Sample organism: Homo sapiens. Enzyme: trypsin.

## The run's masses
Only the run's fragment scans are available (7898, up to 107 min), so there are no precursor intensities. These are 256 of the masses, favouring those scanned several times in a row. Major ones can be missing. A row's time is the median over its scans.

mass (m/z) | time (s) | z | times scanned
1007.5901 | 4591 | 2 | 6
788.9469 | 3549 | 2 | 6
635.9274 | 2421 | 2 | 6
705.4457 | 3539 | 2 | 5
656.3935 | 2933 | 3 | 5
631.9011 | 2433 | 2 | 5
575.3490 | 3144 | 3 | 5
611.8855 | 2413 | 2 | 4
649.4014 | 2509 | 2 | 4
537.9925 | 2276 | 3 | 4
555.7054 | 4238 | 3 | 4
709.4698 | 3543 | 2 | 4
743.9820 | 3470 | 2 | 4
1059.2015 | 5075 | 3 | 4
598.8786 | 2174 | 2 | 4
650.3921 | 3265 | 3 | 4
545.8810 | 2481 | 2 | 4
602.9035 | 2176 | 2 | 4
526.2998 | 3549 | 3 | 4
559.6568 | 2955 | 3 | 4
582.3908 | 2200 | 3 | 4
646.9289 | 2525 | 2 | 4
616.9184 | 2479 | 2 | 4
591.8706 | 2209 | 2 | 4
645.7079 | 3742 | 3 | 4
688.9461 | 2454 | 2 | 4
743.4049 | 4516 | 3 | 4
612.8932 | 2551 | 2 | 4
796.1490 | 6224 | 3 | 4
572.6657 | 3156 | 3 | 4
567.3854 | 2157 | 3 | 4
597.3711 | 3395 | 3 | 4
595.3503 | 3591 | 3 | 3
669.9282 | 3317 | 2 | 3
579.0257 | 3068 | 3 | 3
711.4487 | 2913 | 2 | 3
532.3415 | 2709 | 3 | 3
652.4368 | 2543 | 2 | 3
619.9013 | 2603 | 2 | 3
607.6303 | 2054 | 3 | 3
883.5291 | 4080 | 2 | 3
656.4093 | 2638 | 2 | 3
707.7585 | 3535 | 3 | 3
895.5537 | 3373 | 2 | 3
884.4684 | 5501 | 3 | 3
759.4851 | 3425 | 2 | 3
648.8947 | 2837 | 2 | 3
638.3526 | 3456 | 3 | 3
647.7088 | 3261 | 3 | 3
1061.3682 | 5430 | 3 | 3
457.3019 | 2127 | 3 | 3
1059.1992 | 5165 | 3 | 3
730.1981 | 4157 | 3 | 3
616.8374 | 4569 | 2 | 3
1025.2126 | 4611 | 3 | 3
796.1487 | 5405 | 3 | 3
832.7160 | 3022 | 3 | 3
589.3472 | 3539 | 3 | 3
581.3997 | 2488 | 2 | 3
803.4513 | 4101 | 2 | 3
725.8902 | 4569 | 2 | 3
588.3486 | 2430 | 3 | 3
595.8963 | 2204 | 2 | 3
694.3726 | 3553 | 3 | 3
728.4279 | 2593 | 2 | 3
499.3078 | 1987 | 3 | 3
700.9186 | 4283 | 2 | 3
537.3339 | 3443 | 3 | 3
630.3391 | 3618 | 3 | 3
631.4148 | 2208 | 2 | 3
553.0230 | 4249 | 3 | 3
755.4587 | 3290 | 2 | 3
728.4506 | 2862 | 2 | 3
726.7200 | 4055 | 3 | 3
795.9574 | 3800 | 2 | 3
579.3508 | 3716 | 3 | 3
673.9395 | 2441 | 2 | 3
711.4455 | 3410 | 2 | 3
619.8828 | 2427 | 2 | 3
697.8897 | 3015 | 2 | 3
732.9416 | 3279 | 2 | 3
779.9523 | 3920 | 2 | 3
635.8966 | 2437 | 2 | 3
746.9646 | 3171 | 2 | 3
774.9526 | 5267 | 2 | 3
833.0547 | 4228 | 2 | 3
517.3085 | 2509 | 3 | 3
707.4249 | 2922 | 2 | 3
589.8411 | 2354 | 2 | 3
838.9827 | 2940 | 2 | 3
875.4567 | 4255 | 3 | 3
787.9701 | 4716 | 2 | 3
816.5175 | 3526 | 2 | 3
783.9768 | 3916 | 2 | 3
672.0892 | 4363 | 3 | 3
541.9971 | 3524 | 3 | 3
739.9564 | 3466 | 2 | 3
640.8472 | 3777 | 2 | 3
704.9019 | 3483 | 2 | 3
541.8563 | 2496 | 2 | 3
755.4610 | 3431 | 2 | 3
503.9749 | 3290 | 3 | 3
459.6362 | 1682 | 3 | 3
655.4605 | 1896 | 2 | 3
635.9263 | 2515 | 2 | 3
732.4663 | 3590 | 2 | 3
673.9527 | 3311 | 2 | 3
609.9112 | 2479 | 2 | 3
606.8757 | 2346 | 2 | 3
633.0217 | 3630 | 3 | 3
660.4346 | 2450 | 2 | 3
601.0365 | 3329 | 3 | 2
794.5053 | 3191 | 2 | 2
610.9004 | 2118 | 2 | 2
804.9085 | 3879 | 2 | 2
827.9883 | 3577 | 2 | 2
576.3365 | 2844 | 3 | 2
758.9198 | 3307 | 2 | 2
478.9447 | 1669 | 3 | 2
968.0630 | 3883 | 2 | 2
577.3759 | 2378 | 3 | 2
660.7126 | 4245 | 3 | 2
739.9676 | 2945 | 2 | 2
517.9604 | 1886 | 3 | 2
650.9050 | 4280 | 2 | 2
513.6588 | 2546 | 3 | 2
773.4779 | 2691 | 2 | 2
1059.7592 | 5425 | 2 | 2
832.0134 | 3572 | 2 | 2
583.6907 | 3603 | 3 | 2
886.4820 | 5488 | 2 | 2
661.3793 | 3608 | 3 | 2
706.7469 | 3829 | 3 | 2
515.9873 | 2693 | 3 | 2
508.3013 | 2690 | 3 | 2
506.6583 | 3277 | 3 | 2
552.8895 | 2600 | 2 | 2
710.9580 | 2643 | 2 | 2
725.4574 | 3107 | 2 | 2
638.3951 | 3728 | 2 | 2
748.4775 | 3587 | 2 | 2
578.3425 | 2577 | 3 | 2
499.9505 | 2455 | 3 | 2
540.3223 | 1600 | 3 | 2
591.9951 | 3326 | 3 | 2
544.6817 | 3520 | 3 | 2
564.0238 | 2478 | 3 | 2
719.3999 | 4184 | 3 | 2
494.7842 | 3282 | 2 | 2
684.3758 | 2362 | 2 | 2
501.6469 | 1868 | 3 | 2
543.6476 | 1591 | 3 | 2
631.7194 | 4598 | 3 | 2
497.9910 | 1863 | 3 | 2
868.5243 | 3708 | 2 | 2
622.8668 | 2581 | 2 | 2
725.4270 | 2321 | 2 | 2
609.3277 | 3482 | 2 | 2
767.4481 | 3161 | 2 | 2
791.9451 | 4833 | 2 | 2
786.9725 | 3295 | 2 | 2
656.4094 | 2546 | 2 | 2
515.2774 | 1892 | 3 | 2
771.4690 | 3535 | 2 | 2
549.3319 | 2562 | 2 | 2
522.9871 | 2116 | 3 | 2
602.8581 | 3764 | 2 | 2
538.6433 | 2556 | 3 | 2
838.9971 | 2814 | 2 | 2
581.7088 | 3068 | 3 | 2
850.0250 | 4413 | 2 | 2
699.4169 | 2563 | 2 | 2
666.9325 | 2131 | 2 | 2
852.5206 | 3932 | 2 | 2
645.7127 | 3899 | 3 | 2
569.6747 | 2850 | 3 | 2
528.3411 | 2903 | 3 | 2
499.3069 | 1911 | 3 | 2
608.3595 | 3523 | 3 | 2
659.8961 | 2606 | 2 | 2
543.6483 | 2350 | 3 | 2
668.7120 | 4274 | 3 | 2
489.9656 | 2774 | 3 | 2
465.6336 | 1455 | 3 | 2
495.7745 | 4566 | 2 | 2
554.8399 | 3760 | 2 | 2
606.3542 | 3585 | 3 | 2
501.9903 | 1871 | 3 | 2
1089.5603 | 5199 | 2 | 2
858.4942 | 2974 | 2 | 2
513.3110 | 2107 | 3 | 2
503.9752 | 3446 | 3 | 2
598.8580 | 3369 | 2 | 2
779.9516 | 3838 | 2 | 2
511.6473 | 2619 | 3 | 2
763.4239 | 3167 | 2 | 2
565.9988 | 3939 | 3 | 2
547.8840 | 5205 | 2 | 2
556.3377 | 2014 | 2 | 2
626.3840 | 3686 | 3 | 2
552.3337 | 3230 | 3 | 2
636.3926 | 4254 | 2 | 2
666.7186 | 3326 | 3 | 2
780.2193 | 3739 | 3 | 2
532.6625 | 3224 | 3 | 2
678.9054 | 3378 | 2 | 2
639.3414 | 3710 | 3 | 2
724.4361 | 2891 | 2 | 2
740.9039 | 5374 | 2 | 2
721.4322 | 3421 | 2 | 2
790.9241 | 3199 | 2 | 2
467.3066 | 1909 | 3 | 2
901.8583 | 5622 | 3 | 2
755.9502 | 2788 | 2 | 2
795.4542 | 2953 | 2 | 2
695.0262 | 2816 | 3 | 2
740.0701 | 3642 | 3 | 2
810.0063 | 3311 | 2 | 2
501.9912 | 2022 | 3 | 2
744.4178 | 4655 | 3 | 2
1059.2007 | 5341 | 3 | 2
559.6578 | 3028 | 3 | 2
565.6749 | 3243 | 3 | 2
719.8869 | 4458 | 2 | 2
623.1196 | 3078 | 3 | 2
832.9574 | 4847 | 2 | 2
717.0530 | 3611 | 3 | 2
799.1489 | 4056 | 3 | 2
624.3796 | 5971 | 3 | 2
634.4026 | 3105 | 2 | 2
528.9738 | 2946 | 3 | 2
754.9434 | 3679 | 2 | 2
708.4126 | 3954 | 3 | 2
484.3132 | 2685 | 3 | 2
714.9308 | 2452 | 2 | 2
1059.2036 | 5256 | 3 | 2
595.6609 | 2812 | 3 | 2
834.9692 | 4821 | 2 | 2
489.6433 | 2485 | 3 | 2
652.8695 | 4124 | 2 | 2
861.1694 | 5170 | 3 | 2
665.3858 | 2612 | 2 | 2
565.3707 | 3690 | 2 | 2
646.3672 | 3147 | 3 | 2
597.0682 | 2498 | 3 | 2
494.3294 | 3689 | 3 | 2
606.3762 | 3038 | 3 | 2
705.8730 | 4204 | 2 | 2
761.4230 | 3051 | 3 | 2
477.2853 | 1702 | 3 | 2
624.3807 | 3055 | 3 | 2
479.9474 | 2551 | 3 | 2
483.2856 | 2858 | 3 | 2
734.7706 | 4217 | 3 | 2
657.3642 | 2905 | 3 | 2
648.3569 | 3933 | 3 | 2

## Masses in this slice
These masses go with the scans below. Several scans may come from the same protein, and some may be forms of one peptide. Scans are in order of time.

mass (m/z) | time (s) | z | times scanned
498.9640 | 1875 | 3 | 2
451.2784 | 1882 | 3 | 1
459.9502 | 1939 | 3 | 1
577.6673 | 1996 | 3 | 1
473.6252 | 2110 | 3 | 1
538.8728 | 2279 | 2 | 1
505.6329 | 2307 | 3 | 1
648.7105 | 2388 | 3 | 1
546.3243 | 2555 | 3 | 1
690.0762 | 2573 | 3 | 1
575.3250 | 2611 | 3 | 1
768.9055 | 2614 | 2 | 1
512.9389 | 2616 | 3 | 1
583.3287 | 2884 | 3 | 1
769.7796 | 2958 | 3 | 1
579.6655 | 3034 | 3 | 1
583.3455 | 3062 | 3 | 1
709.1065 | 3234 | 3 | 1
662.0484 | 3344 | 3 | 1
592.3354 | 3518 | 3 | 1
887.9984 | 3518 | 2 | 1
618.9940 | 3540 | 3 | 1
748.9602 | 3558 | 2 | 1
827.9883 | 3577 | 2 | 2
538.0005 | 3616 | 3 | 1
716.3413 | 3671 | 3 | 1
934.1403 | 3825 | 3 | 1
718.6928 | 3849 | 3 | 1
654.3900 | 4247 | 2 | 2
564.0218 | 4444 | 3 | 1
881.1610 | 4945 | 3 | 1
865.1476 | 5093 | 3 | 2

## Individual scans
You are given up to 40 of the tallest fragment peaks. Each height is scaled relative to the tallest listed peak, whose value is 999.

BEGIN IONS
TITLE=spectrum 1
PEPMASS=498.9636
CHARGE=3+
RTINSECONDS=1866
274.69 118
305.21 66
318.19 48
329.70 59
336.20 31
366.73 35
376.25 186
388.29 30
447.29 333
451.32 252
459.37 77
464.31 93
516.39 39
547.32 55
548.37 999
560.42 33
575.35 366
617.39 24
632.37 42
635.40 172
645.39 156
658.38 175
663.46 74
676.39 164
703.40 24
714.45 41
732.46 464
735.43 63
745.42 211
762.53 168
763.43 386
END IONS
Marked peaks: 274.69 y2²⁺, 305.21 whole tag, 366.73 y4²⁺, 376.25 b1, 447.29 b2, 451.32 y1, 548.37 y2, 575.35 b3, 617.39 y3-H2O, 635.40 y3, 658.38 b4-H2O, 676.39 b4, 714.45 y4-H2O, 732.46 y4, 735.43 a5, 745.42 b5-H2O, 763.43 b5
Top candidate: (tmtpro)-AAQTSPSPK(tmtpro)
Assignment confidence: 99%
Protein: ATP synthase F(1) complex subunit beta, mitochondrial (ATP5F1B, P06576)

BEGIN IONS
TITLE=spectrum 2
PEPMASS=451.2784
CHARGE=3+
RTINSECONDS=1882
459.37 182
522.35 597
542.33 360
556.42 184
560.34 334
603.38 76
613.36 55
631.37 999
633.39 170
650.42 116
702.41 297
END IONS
Marked peaks: 522.35 y2, 542.33 b3-H2O, 560.34 b3, 603.38 a4, 613.36 b4-H2O, 631.37 b4, 633.39 y3-NH3, 650.42 y3, 702.41 b5
Top candidate: (tmtpro)-GPTAAQAK(tmtpro)
Assignment confidence: 98%
Protein: Endothelial differentiation-related factor 1 (EDF1, O60869)

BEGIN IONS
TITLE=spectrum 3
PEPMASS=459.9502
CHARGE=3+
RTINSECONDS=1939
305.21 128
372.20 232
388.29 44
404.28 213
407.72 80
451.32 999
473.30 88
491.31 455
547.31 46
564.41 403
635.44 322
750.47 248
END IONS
Marked peaks: 305.21 whole tag, 372.20 b4²⁺, 404.28 b1, 407.72 b5²⁺, 451.32 y1, 473.30 b2-H2O, 491.31 b2, 564.41 y2, 635.44 y3, 750.47 y4
Top candidate: (tmtpro)-VSHDAIK(tmtpro)
Assignment confidence: 99%
Protein: Arylsulfatase K (ARSK, Q6UWY0)

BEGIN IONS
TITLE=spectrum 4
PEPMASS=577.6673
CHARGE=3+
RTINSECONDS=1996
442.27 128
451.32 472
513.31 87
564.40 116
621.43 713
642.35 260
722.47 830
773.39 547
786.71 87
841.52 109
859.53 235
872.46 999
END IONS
Marked peaks: 442.27 b1, 451.32 y1, 513.31 b2, 564.40 y2, 621.43 y3, 642.35 b3, 722.47 y4, 773.39 b4, 841.52 y5-H2O, 859.53 y5, 872.46 b5
Top candidate: (tmtpro)-HAEMVHTGLK(tmtpro)
Assignment confidence: 99%
Protein: Adenylyl cyclase-associated protein 1 (CAP1, Q01518)

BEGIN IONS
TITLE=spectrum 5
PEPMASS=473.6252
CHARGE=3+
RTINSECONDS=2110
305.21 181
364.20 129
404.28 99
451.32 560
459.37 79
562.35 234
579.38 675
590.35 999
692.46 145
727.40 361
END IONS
Marked peaks: 305.21 whole tag, 364.20 b4²⁺, 451.32 y1, 562.35 y2-NH3, 579.38 y2, 692.46 y3, 727.40 b4
Top candidate: (tmtpro)-HGDIIQK(tmtpro)
Assignment confidence: 95%
Protein: Beta-1,3-galactosyltransferase 5 (B3GALT5, Q9Y2C3)

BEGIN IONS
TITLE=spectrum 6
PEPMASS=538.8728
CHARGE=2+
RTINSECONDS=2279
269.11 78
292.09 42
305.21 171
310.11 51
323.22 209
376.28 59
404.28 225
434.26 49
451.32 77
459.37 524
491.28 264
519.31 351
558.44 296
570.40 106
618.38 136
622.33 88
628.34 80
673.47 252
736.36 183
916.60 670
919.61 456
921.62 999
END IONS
Marked peaks: none made
Top candidate: no peptide assigned

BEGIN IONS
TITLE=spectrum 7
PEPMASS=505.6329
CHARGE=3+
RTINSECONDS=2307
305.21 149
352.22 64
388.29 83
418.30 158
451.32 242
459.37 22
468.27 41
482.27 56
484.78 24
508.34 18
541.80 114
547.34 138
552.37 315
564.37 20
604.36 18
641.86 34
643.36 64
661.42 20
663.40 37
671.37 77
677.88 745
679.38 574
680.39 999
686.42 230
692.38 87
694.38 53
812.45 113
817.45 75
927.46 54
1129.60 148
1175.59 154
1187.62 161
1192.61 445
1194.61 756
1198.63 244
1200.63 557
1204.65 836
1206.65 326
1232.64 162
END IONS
Marked peaks: 305.21 whole tag, 352.22 b3²⁺, 418.30 b1, 451.32 y1, 482.27 b5²⁺, 484.78 y5²⁺, 547.34 b2, 552.37 y2, 663.40 y3-H2O, 686.42 b3-NH3, 812.45 y4, 817.45 b4-NH3
Top candidate: (tmtpro)-LERMETK(tmtpro)
Assignment confidence: 98%
Protein: Cytosolic acyl coenzyme A thioester hydrolase (ACOT7, O00154)

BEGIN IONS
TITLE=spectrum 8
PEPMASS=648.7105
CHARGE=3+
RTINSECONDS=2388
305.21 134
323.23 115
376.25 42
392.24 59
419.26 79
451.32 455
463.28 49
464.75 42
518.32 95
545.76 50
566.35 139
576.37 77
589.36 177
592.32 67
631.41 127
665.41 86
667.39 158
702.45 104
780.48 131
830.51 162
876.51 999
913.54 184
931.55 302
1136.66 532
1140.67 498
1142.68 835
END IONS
Marked peaks: 305.21 whole tag, 451.32 y1, 566.35 y2, 589.36 b3, 665.41 y3, 702.45 b4, 830.51 b5, 876.51 y5, 913.54 b6-H2O, 931.55 b6
Top candidate: (tmtpro)-GVQLQTHPNVDK(tmtpro)
Assignment confidence: 99%
Protein: Coatomer subunit delta (ARCN1, P48444)

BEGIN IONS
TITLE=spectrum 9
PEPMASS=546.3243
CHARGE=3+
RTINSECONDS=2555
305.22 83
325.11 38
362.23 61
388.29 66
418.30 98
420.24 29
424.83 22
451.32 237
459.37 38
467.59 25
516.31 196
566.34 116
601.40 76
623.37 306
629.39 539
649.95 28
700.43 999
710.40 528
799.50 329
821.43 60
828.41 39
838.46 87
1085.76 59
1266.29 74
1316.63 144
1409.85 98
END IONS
Marked peaks: 362.23 b1, 451.32 y1, 516.31 b3, 566.34 y2, 601.40 a4, 623.37 y3, 629.39 b4, 700.43 b5, 710.40 y4, 799.50 b6, 821.43 y5-NH3, 838.46 y5
Top candidate: (tmtpro)-GPGLAVQSGDK(tmtpro)
Assignment confidence: 99%
Protein: RNA-binding protein 14 (RBM14, Q96PK6)

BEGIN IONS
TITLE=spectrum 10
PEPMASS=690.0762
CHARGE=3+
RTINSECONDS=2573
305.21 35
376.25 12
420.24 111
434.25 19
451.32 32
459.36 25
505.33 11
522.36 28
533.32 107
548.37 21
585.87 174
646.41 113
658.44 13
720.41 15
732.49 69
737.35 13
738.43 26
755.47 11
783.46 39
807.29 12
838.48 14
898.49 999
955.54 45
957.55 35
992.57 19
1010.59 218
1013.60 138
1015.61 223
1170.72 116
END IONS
Marked peaks: 305.21 whole tag, 420.24 b1, 451.32 y1, 505.33 a2, 522.36 y2, 533.32 b2, 585.87 y9²⁺, 646.41 b3, 732.49 y4, 755.47 a4, 783.46 b4, 898.49 b5, 1170.72 y9
Top candidate: (tmtpro)-DIIHDPGRGAPLAK(tmtpro)
Assignment confidence: 99%
Protein: Large ribosomal subunit protein uL2 (RPL8, P62917)

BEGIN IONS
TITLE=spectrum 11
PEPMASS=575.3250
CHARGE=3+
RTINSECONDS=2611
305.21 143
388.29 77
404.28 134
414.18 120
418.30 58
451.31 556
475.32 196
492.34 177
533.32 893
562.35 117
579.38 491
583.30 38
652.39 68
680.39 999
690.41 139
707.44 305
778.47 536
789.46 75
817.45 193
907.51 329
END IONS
Marked peaks: 305.21 whole tag, 414.18 internal FHE, 418.30 b1, 451.31 y1, 533.32 b2, 562.35 y2-NH3, 579.38 y2, 652.39 a3, 680.39 b3, 690.41 y3-NH3, 707.44 y3, 778.47 y4, 789.46 a4, 817.45 b4, 907.51 y5
Top candidate: (tmtpro)-LDFHEAQQK(tmtpro)
Assignment confidence: 99%
Protein: Zinc finger protein 638 (ZNF638, Q14966)

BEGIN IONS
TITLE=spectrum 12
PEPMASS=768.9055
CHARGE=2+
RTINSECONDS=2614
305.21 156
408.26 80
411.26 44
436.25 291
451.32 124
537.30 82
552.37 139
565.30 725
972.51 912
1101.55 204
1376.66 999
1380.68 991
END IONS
Marked peaks: 305.21 whole tag, 408.26 a1, 436.25 b1, 451.32 y1, 537.30 a2, 552.37 y2, 565.30 b2, 972.51 y5, 1101.55 y6
Top candidate: (tmtpro)-MEPC(cam)YTK(tmtpro)
Assignment confidence: 95%
Protein: Protein Niban 1 (NIBAN1, Q9BZQ8)

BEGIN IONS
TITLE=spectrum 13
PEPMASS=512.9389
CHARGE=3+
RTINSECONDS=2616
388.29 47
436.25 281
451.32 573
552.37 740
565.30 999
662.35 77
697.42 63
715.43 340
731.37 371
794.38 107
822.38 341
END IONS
The same neutral mass as scan 12, at another charge and at about the same time. Recurring here: that scan's b1, b2, y1 and y2.
Marked peaks: 436.25 b1, 451.32 y1, 552.37 y2, 565.30 b2, 662.35 b3, 697.42 y3-H2O, 715.43 y3, 794.38 a4, 822.38 b4
Top candidate: (tmtpro)-MEPC(cam)YTK(tmtpro)
Assignment confidence: 99%
Protein: Protein Niban 1 (NIBAN1, Q9BZQ8)

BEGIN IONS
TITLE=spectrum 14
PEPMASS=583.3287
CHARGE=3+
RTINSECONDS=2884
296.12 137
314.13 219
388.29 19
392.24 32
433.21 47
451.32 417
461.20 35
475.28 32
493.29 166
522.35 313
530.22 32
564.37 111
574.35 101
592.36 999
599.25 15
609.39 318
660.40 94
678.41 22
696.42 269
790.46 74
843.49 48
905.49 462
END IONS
Marked peaks: 296.12 internal PTD-H2O, 314.13 internal PTD, 392.24 b1, 451.32 y1, 461.20 internal PTDF, 475.28 b2-H2O, 493.29 b2, 522.35 y2, 564.37 a3, 574.35 b3-H2O, 592.36 b3, 609.39 y3, 678.41 y4-H2O, 696.42 y4, 790.46 b5, 843.49 y5, 905.49 b6
Top candidate: (tmtpro)-STVPTDFSSAK(tmtpro)
Assignment confidence: 99%
Protein: Leukocyte surface antigen CD47 (CD47, Q08722)

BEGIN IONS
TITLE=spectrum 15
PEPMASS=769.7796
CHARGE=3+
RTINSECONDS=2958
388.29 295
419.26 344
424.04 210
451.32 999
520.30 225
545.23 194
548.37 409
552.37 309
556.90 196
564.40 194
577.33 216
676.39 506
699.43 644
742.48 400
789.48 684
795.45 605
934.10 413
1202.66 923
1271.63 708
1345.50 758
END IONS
Marked peaks: 419.26 b1, 451.32 y1, 520.30 b2, 564.40 y2, 577.33 b3, 676.39 b4, 789.48 b5, 1202.66 b9
Top candidate: (tmtpro)-NTGVILANDANAERLK(tmtpro)
Assignment confidence: 99%
Protein: 28S rRNA (cytosine(4447)-C(5))-methyltransferase (NOP2, P46087)

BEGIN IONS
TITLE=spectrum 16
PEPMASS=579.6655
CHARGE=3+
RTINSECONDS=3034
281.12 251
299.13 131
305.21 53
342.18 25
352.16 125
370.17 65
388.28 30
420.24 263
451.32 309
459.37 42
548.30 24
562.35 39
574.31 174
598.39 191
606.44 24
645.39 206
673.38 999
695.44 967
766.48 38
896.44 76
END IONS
Marked peaks: 281.12 internal PNS-H2O, 299.13 internal PNS, 305.21 whole tag, 370.17 internal PNSA, 420.24 b1, 451.32 y1, 574.31 b3, 598.39 y2, 645.39 a4, 673.38 b4, 695.44 y3, 766.48 y4
Top candidate: (tmtpro)-DPGVPNSAPFK(tmtpro)
Assignment confidence: 99%
Protein: Guanine nucleotide-binding protein-like 3 (GNL3, Q9BVP2)

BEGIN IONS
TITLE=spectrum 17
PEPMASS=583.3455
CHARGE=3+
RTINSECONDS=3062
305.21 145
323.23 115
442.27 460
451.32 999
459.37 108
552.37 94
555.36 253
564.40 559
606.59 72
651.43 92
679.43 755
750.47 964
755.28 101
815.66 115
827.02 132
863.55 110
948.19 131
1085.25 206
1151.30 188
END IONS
Marked peaks: 305.21 whole tag, 442.27 b1, 451.32 y1, 555.36 b2, 564.40 y2, 679.43 y3, 750.47 y4, 863.55 y5
Top candidate: (tmtpro)-HLQDSLADLK(tmtpro)
Assignment confidence: 99%
Protein: Dynamin-binding protein (DNMBP, Q6XZF7)

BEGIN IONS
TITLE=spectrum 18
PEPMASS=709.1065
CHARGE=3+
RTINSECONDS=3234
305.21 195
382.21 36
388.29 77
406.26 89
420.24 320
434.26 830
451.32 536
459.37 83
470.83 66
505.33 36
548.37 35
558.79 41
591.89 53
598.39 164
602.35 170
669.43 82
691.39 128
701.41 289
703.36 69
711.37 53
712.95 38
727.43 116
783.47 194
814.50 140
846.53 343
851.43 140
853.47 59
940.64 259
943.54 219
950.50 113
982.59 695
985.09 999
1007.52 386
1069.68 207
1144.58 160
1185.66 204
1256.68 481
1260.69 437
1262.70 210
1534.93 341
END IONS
Marked peaks: 305.21 whole tag, 406.26 a1, 434.26 b1, 451.32 y1, 470.83 y3²⁺, 591.89 y5²⁺, 602.35 b3, 701.41 b4, 712.95 y7²⁺, 814.50 b5, 846.53 y10²⁺, 940.64 y3, 943.54 b6, 1069.68 y4, 1185.66 b8
Top candidate: (tmtpro)-EPAVLELEGK(tmtpro)K(tmtpro)
Assignment confidence: 99%
Protein: Adenylyl cyclase-associated protein 1 (CAP1, Q01518)

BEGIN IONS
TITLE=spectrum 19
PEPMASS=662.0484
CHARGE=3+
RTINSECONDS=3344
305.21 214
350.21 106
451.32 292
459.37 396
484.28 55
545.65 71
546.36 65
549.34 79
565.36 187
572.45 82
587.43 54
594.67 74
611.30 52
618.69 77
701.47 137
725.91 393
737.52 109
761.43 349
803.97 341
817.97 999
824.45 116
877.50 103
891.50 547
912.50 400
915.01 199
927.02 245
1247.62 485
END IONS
Marked peaks: 305.21 whole tag, 350.21 y3, 725.91 b7²⁺, 737.52 b1, 761.43 b8²⁺, 817.97 b9²⁺, 891.50 b10²⁺, 927.02 b11²⁺, 1247.62 y11
Top candidate: (tmtpro)-K(tmtpro)PERSEDALFAL
Assignment confidence: 99%
Protein: TOM1-like protein 2 (TOM1L2, Q6ZVM7)

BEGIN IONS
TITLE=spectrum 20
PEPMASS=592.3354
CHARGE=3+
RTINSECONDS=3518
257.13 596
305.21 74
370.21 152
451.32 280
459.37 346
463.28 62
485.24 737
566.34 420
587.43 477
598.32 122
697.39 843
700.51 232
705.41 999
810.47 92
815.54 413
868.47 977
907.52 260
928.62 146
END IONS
Marked peaks: 305.21 whole tag, 451.32 y1, 463.28 b2, 566.34 y2, 697.39 y3, 705.41 b4, 810.47 y4, 868.47 b5, 907.52 y5
Top candidate: (tmtpro)-SAEIYPIMDK(tmtpro)
Assignment confidence: 99%
Protein: Caspase-1 (CASP1, P29466)

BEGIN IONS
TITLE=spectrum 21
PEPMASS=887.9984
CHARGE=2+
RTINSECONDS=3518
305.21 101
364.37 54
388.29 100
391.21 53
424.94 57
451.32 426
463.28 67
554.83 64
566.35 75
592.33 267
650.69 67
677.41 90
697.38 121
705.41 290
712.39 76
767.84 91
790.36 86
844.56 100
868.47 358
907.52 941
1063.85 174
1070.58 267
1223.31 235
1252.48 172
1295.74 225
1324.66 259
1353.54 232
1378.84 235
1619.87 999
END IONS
The same neutral mass as scan 20, at another charge and at about the same time. The peaks in common include that scan's b2, b4, b5, y1, y2, y3 and y5.
Marked peaks: 305.21 whole tag, 451.32 y1, 463.28 b2, 566.35 y2, 592.33 b3, 677.41 a4, 697.38 y3, 705.41 b4, 868.47 b5, 907.52 y5, 1070.58 y6, 1324.66 b9
Top candidate: (tmtpro)-SAEIYPIMDK(tmtpro)
Assignment confidence: 99%
Protein: Caspase-1 (CASP1, P29466)

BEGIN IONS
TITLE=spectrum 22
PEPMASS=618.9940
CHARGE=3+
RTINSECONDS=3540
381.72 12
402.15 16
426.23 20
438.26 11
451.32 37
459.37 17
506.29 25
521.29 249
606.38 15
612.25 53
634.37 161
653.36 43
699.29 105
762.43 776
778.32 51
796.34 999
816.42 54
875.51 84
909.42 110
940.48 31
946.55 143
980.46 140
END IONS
Marked peaks: 402.15 internal PSGC(cam), 521.29 b2, 606.38 a3, 612.25 y5, 634.37 b3, 699.29 y6, 762.43 b4, 778.32 y7-H2O, 796.34 y7, 875.51 b5, 909.42 y8, 946.55 b6, 980.46 y9
Top candidate: (tmtpro)-TDIQIALPSGC(cam)YGR
Assignment confidence: 99%
Protein: Deoxyuridine 5'-triphosphate nucleotidohydrolase, mitochondrial (DUT, P33316)

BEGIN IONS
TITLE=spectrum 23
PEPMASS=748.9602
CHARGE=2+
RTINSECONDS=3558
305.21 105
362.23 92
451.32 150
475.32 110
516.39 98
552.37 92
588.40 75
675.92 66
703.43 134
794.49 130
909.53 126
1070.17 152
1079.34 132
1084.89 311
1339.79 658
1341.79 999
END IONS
Marked peaks: 305.21 whole tag, 362.23 b1, 451.32 y1, 475.32 b2, 552.37 y2, 588.40 b3, 703.43 b4, 794.49 y4, 909.53 y5
Top candidate: (tmtpro)-GLIDEITK(tmtpro)
Assignment confidence: 99%
Protein: N-myc-interactor (NMI, Q13287)

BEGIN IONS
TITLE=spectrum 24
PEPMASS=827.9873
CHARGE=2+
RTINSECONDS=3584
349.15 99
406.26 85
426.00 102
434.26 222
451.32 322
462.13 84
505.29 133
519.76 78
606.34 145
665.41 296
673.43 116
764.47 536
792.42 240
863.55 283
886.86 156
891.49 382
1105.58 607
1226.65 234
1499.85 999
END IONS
Marked peaks: 406.26 a1, 434.26 b1, 451.32 y1, 505.29 b2, 606.34 b3, 665.41 y3, 792.42 b4, 863.55 y5, 891.49 b5, 1105.58 b7
Top candidate: (tmtpro)-EATWVVDVK(tmtpro)
Assignment confidence: 99%
Protein: Sterol carrier protein 2 (SCP2, P22307)

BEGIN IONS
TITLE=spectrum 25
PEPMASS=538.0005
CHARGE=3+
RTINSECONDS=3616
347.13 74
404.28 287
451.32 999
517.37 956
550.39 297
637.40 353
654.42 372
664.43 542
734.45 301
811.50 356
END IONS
Marked peaks: 404.28 b1, 451.32 y1, 517.37 b2, 550.39 y2, 654.42 b3, 664.43 y3, 811.50 y4
Top candidate: (tmtpro)-VLHFFNVK(tmtpro)
Assignment confidence: 99%
Protein: Protein transport protein Sec24D (SEC24D, O94855)

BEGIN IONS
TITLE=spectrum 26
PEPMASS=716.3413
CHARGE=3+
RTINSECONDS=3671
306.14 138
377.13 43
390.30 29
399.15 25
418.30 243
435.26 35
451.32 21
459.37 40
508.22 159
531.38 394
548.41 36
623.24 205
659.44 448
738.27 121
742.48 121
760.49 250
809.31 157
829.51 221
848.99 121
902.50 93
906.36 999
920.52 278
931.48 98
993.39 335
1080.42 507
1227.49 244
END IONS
Marked peaks: 390.30 a1, 399.15 internal PADD, 418.30 b1, 508.22 y4, 531.38 b2, 623.24 y5, 659.44 b3, 738.27 y6, 742.48 b4-H2O, 760.49 b4, 809.31 y7, 906.36 y8, 920.52 b5, 993.39 y9, 1080.42 y10, 1227.49 y11
Top candidate: (tmtpro)-LLQTC(cam)FSSPADDSMDR
Assignment confidence: 99%
Protein: Hsp70-binding protein 1 (HSPBP1, Q9NZL4)

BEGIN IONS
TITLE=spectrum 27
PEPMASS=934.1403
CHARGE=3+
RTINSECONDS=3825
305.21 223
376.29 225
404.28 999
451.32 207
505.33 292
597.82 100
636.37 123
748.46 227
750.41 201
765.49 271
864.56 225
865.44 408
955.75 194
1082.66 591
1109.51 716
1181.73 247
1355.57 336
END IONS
Marked peaks: 305.21 whole tag, 376.29 a1, 404.28 b1, 451.32 y1, 505.33 b2, 636.37 b3, 748.46 y4-NH3, 750.41 b4, 765.49 y4, 864.56 y5, 865.44 b5, 1082.66 y7, 1109.51 b7, 1181.73 y8, 1355.57 b9
Top candidate: (tmtpro)-VTMNDEDMDTYVFAVGTRK(tmtpro)
Assignment confidence: 99%
Protein: PAT complex subunit CCDC47 (CCDC47, Q96A33)

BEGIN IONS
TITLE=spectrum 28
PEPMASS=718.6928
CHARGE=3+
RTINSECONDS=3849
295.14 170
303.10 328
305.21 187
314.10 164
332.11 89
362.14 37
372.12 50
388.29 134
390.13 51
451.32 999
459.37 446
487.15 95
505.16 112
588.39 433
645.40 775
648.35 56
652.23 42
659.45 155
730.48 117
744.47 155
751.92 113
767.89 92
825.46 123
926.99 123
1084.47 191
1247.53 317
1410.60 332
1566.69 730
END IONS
Marked peaks: 303.10 b2, 305.21 whole tag, 314.10 internal ESD-H2O, 332.11 internal ESD, 362.14 a3, 372.12 b3-H2O, 390.13 b3, 451.32 y1, 487.15 b4-H2O, 505.16 b4, 645.40 y3, 652.23 b5, 744.47 y4, 751.92 y9²⁺, 825.46 y10²⁺, 1084.47 b8, 1247.53 b9, 1410.60 b10, 1566.69 b12
Top candidate: (ac)-MESDFYLRYYVGHK(tmtpro)
Assignment confidence: 99%
Protein: Protein mago nashi homolog (MAGOH, P61326)

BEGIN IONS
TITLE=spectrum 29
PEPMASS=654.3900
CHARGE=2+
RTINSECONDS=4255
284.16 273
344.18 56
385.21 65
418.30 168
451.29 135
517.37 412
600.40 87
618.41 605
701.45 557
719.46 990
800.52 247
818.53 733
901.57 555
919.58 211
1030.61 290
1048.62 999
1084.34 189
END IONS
Marked peaks: 344.18 internal TEI, 418.30 b1, 517.37 b2, 600.40 b3-H2O, 618.41 b3, 701.45 b4-H2O, 719.46 b4, 800.52 b5-H2O, 818.53 b5, 901.57 b6-H2O, 919.58 b6, 1030.61 b7-H2O, 1048.62 b7
Top candidate: (tmtpro)-LVTTVTEIAG
Assignment confidence: 99%
Protein: Adenylyl cyclase-associated protein 1 (CAP1, Q01518)

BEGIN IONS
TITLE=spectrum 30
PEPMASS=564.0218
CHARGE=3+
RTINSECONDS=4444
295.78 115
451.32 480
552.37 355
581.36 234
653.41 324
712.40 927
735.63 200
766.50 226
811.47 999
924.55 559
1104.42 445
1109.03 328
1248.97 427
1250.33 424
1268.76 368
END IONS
Marked peaks: 451.32 y1, 552.37 y2, 581.36 b2, 653.41 y3, 712.40 b3, 766.50 y4, 811.47 b4, 924.55 b5
Top candidate: (tmtpro)-LYMVLITTK(tmtpro)
Assignment confidence: 99%
Protein: Coatomer subunit delta (ARCN1, P48444)

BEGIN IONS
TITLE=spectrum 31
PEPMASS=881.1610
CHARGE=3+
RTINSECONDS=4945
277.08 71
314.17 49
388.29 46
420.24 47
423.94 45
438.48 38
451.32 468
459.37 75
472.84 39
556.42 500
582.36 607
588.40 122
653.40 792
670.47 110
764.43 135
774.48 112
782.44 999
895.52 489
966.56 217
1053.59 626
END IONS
Marked peaks: 314.17 internal LAE, 420.24 b1, 451.32 y1, 582.36 y2, 653.40 y3, 764.43 y4-H2O, 782.44 y4, 895.52 y5, 966.56 y6, 1053.59 y7
Top candidate: (tmtpro)-DRLLAEETAATISAIEAMK(tmtpro)
Assignment confidence: 90%
Protein: Myosin phosphatase Rho-interacting protein (MPRIP, Q6WCQ1)

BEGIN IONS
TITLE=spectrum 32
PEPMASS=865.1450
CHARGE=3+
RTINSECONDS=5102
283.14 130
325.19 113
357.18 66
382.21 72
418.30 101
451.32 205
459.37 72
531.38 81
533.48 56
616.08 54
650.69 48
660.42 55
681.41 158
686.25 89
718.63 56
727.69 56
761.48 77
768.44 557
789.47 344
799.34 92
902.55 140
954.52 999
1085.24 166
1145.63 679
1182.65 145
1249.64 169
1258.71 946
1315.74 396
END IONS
Marked peaks: 283.14 internal GPQ, 325.19 internal PQV, 357.18 internal LQD, 382.21 internal GPQV, 418.30 b1, 451.32 y1, 531.38 b2, 660.42 b3, 681.41 y3, 761.48 a4, 768.44 y4, 789.47 b4, 902.55 b5, 954.52 y5, 1145.63 b7, 1258.71 b8, 1315.74 b9
Top candidate: (tmtpro)-IIEELQDLGPQVWSETK(tmtpro)
Assignment confidence: 90%
Protein: Protein OS-9 (OS9, Q13438)

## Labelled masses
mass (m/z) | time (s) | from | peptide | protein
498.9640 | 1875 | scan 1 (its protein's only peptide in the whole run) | (tmtpro)-AAQTSPSPK(tmtpro) | ATP5F1B (rests on one peptide)
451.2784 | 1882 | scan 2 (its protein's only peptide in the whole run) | (tmtpro)-GPTAAQAK(tmtpro) | EDF1 (rests on one peptide)
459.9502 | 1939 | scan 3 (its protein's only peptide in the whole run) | (tmtpro)-VSHDAIK(tmtpro) | ARSK (rests on one peptide)
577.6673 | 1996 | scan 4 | (tmtpro)-HAEMVHTGLK(tmtpro) | CAP1
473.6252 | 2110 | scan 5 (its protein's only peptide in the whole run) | (tmtpro)-HGDIIQK(tmtpro) | B3GALT5 (rests on one peptide)
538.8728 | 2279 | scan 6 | unlabelled | -
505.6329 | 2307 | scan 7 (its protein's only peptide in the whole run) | (tmtpro)-LERMETK(tmtpro) | ACOT7 (rests on one peptide)
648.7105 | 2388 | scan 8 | (tmtpro)-GVQLQTHPNVDK(tmtpro) | ARCN1
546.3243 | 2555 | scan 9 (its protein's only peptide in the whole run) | (tmtpro)-GPGLAVQSGDK(tmtpro) | RBM14 (rests on one peptide)
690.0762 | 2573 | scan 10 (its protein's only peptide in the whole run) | (tmtpro)-DIIHDPGRGAPLAK(tmtpro) | RPL8 (rests on one peptide)
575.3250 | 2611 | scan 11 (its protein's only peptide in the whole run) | (tmtpro)-LDFHEAQQK(tmtpro) | ZNF638 (rests on one peptide)
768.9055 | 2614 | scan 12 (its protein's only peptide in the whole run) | (tmtpro)-MEPC(cam)YTK(tmtpro) | NIBAN1 (rests on one peptide)
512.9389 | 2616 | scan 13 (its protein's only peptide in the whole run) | (tmtpro)-MEPC(cam)YTK(tmtpro) | NIBAN1 (rests on one peptide)
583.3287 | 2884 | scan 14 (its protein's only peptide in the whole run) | (tmtpro)-STVPTDFSSAK(tmtpro) | CD47 (rests on one peptide)
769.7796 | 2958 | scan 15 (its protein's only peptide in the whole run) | (tmtpro)-NTGVILANDANAERLK(tmtpro) | NOP2 (rests on one peptide)
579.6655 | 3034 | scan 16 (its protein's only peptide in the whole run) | (tmtpro)-DPGVPNSAPFK(tmtpro) | GNL3 (rests on one peptide)
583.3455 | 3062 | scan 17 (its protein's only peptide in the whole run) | (tmtpro)-HLQDSLADLK(tmtpro) | DNMBP (rests on one peptide)
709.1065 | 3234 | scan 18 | (tmtpro)-EPAVLELEGK(tmtpro)K(tmtpro) | CAP1
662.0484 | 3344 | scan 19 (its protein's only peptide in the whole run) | (tmtpro)-K(tmtpro)PERSEDALFAL | TOM1L2 (rests on one peptide)
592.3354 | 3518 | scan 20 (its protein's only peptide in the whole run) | (tmtpro)-SAEIYPIMDK(tmtpro) | CASP1 (rests on one peptide)
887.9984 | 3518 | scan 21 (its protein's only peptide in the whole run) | (tmtpro)-SAEIYPIMDK(tmtpro) | CASP1 (rests on one peptide)
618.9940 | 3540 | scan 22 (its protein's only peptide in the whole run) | (tmtpro)-TDIQIALPSGC(cam)YGR | DUT (rests on one peptide)
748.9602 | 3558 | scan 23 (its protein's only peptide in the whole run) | (tmtpro)-GLIDEITK(tmtpro) | NMI (rests on one peptide)
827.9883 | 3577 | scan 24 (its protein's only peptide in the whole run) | (tmtpro)-EATWVVDVK(tmtpro) | SCP2 (rests on one peptide)
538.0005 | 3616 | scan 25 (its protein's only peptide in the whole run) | (tmtpro)-VLHFFNVK(tmtpro) | SEC24D (rests on one peptide)
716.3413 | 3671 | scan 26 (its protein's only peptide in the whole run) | (tmtpro)-LLQTC(cam)FSSPADDSMDR | HSPBP1 (rests on one peptide)
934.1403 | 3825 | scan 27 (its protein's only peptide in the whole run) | (tmtpro)-VTMNDEDMDTYVFAVGTRK(tmtpro) | CCDC47 (rests on one peptide)
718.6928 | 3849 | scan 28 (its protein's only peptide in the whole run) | (ac)-MESDFYLRYYVGHK(tmtpro) | MAGOH (rests on one peptide)
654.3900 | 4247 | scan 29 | (tmtpro)-LVTTVTEIAG | CAP1
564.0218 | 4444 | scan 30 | (tmtpro)-LYMVLITTK(tmtpro) | ARCN1
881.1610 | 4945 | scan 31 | (tmtpro)-DRLLAEETAATISAIEAMK(tmtpro) | MPRIP
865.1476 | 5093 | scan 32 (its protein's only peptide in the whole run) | (tmtpro)-IIEELQDLGPQVWSETK(tmtpro) | OS9 (rests on one peptide)

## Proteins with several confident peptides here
- Scans 4, 18 and 29: 3 peptides of Adenylyl cyclase-associated protein 1 (CAP1, Q01518). These scans cover residues 72-81, 318-328 and 466-475 of its 475 residues.
- Scans 8 and 30: 2 peptides of Coatomer subunit delta (ARCN1, P48444). These scans cover residues 64-72 and 324-335 of its 511 residues.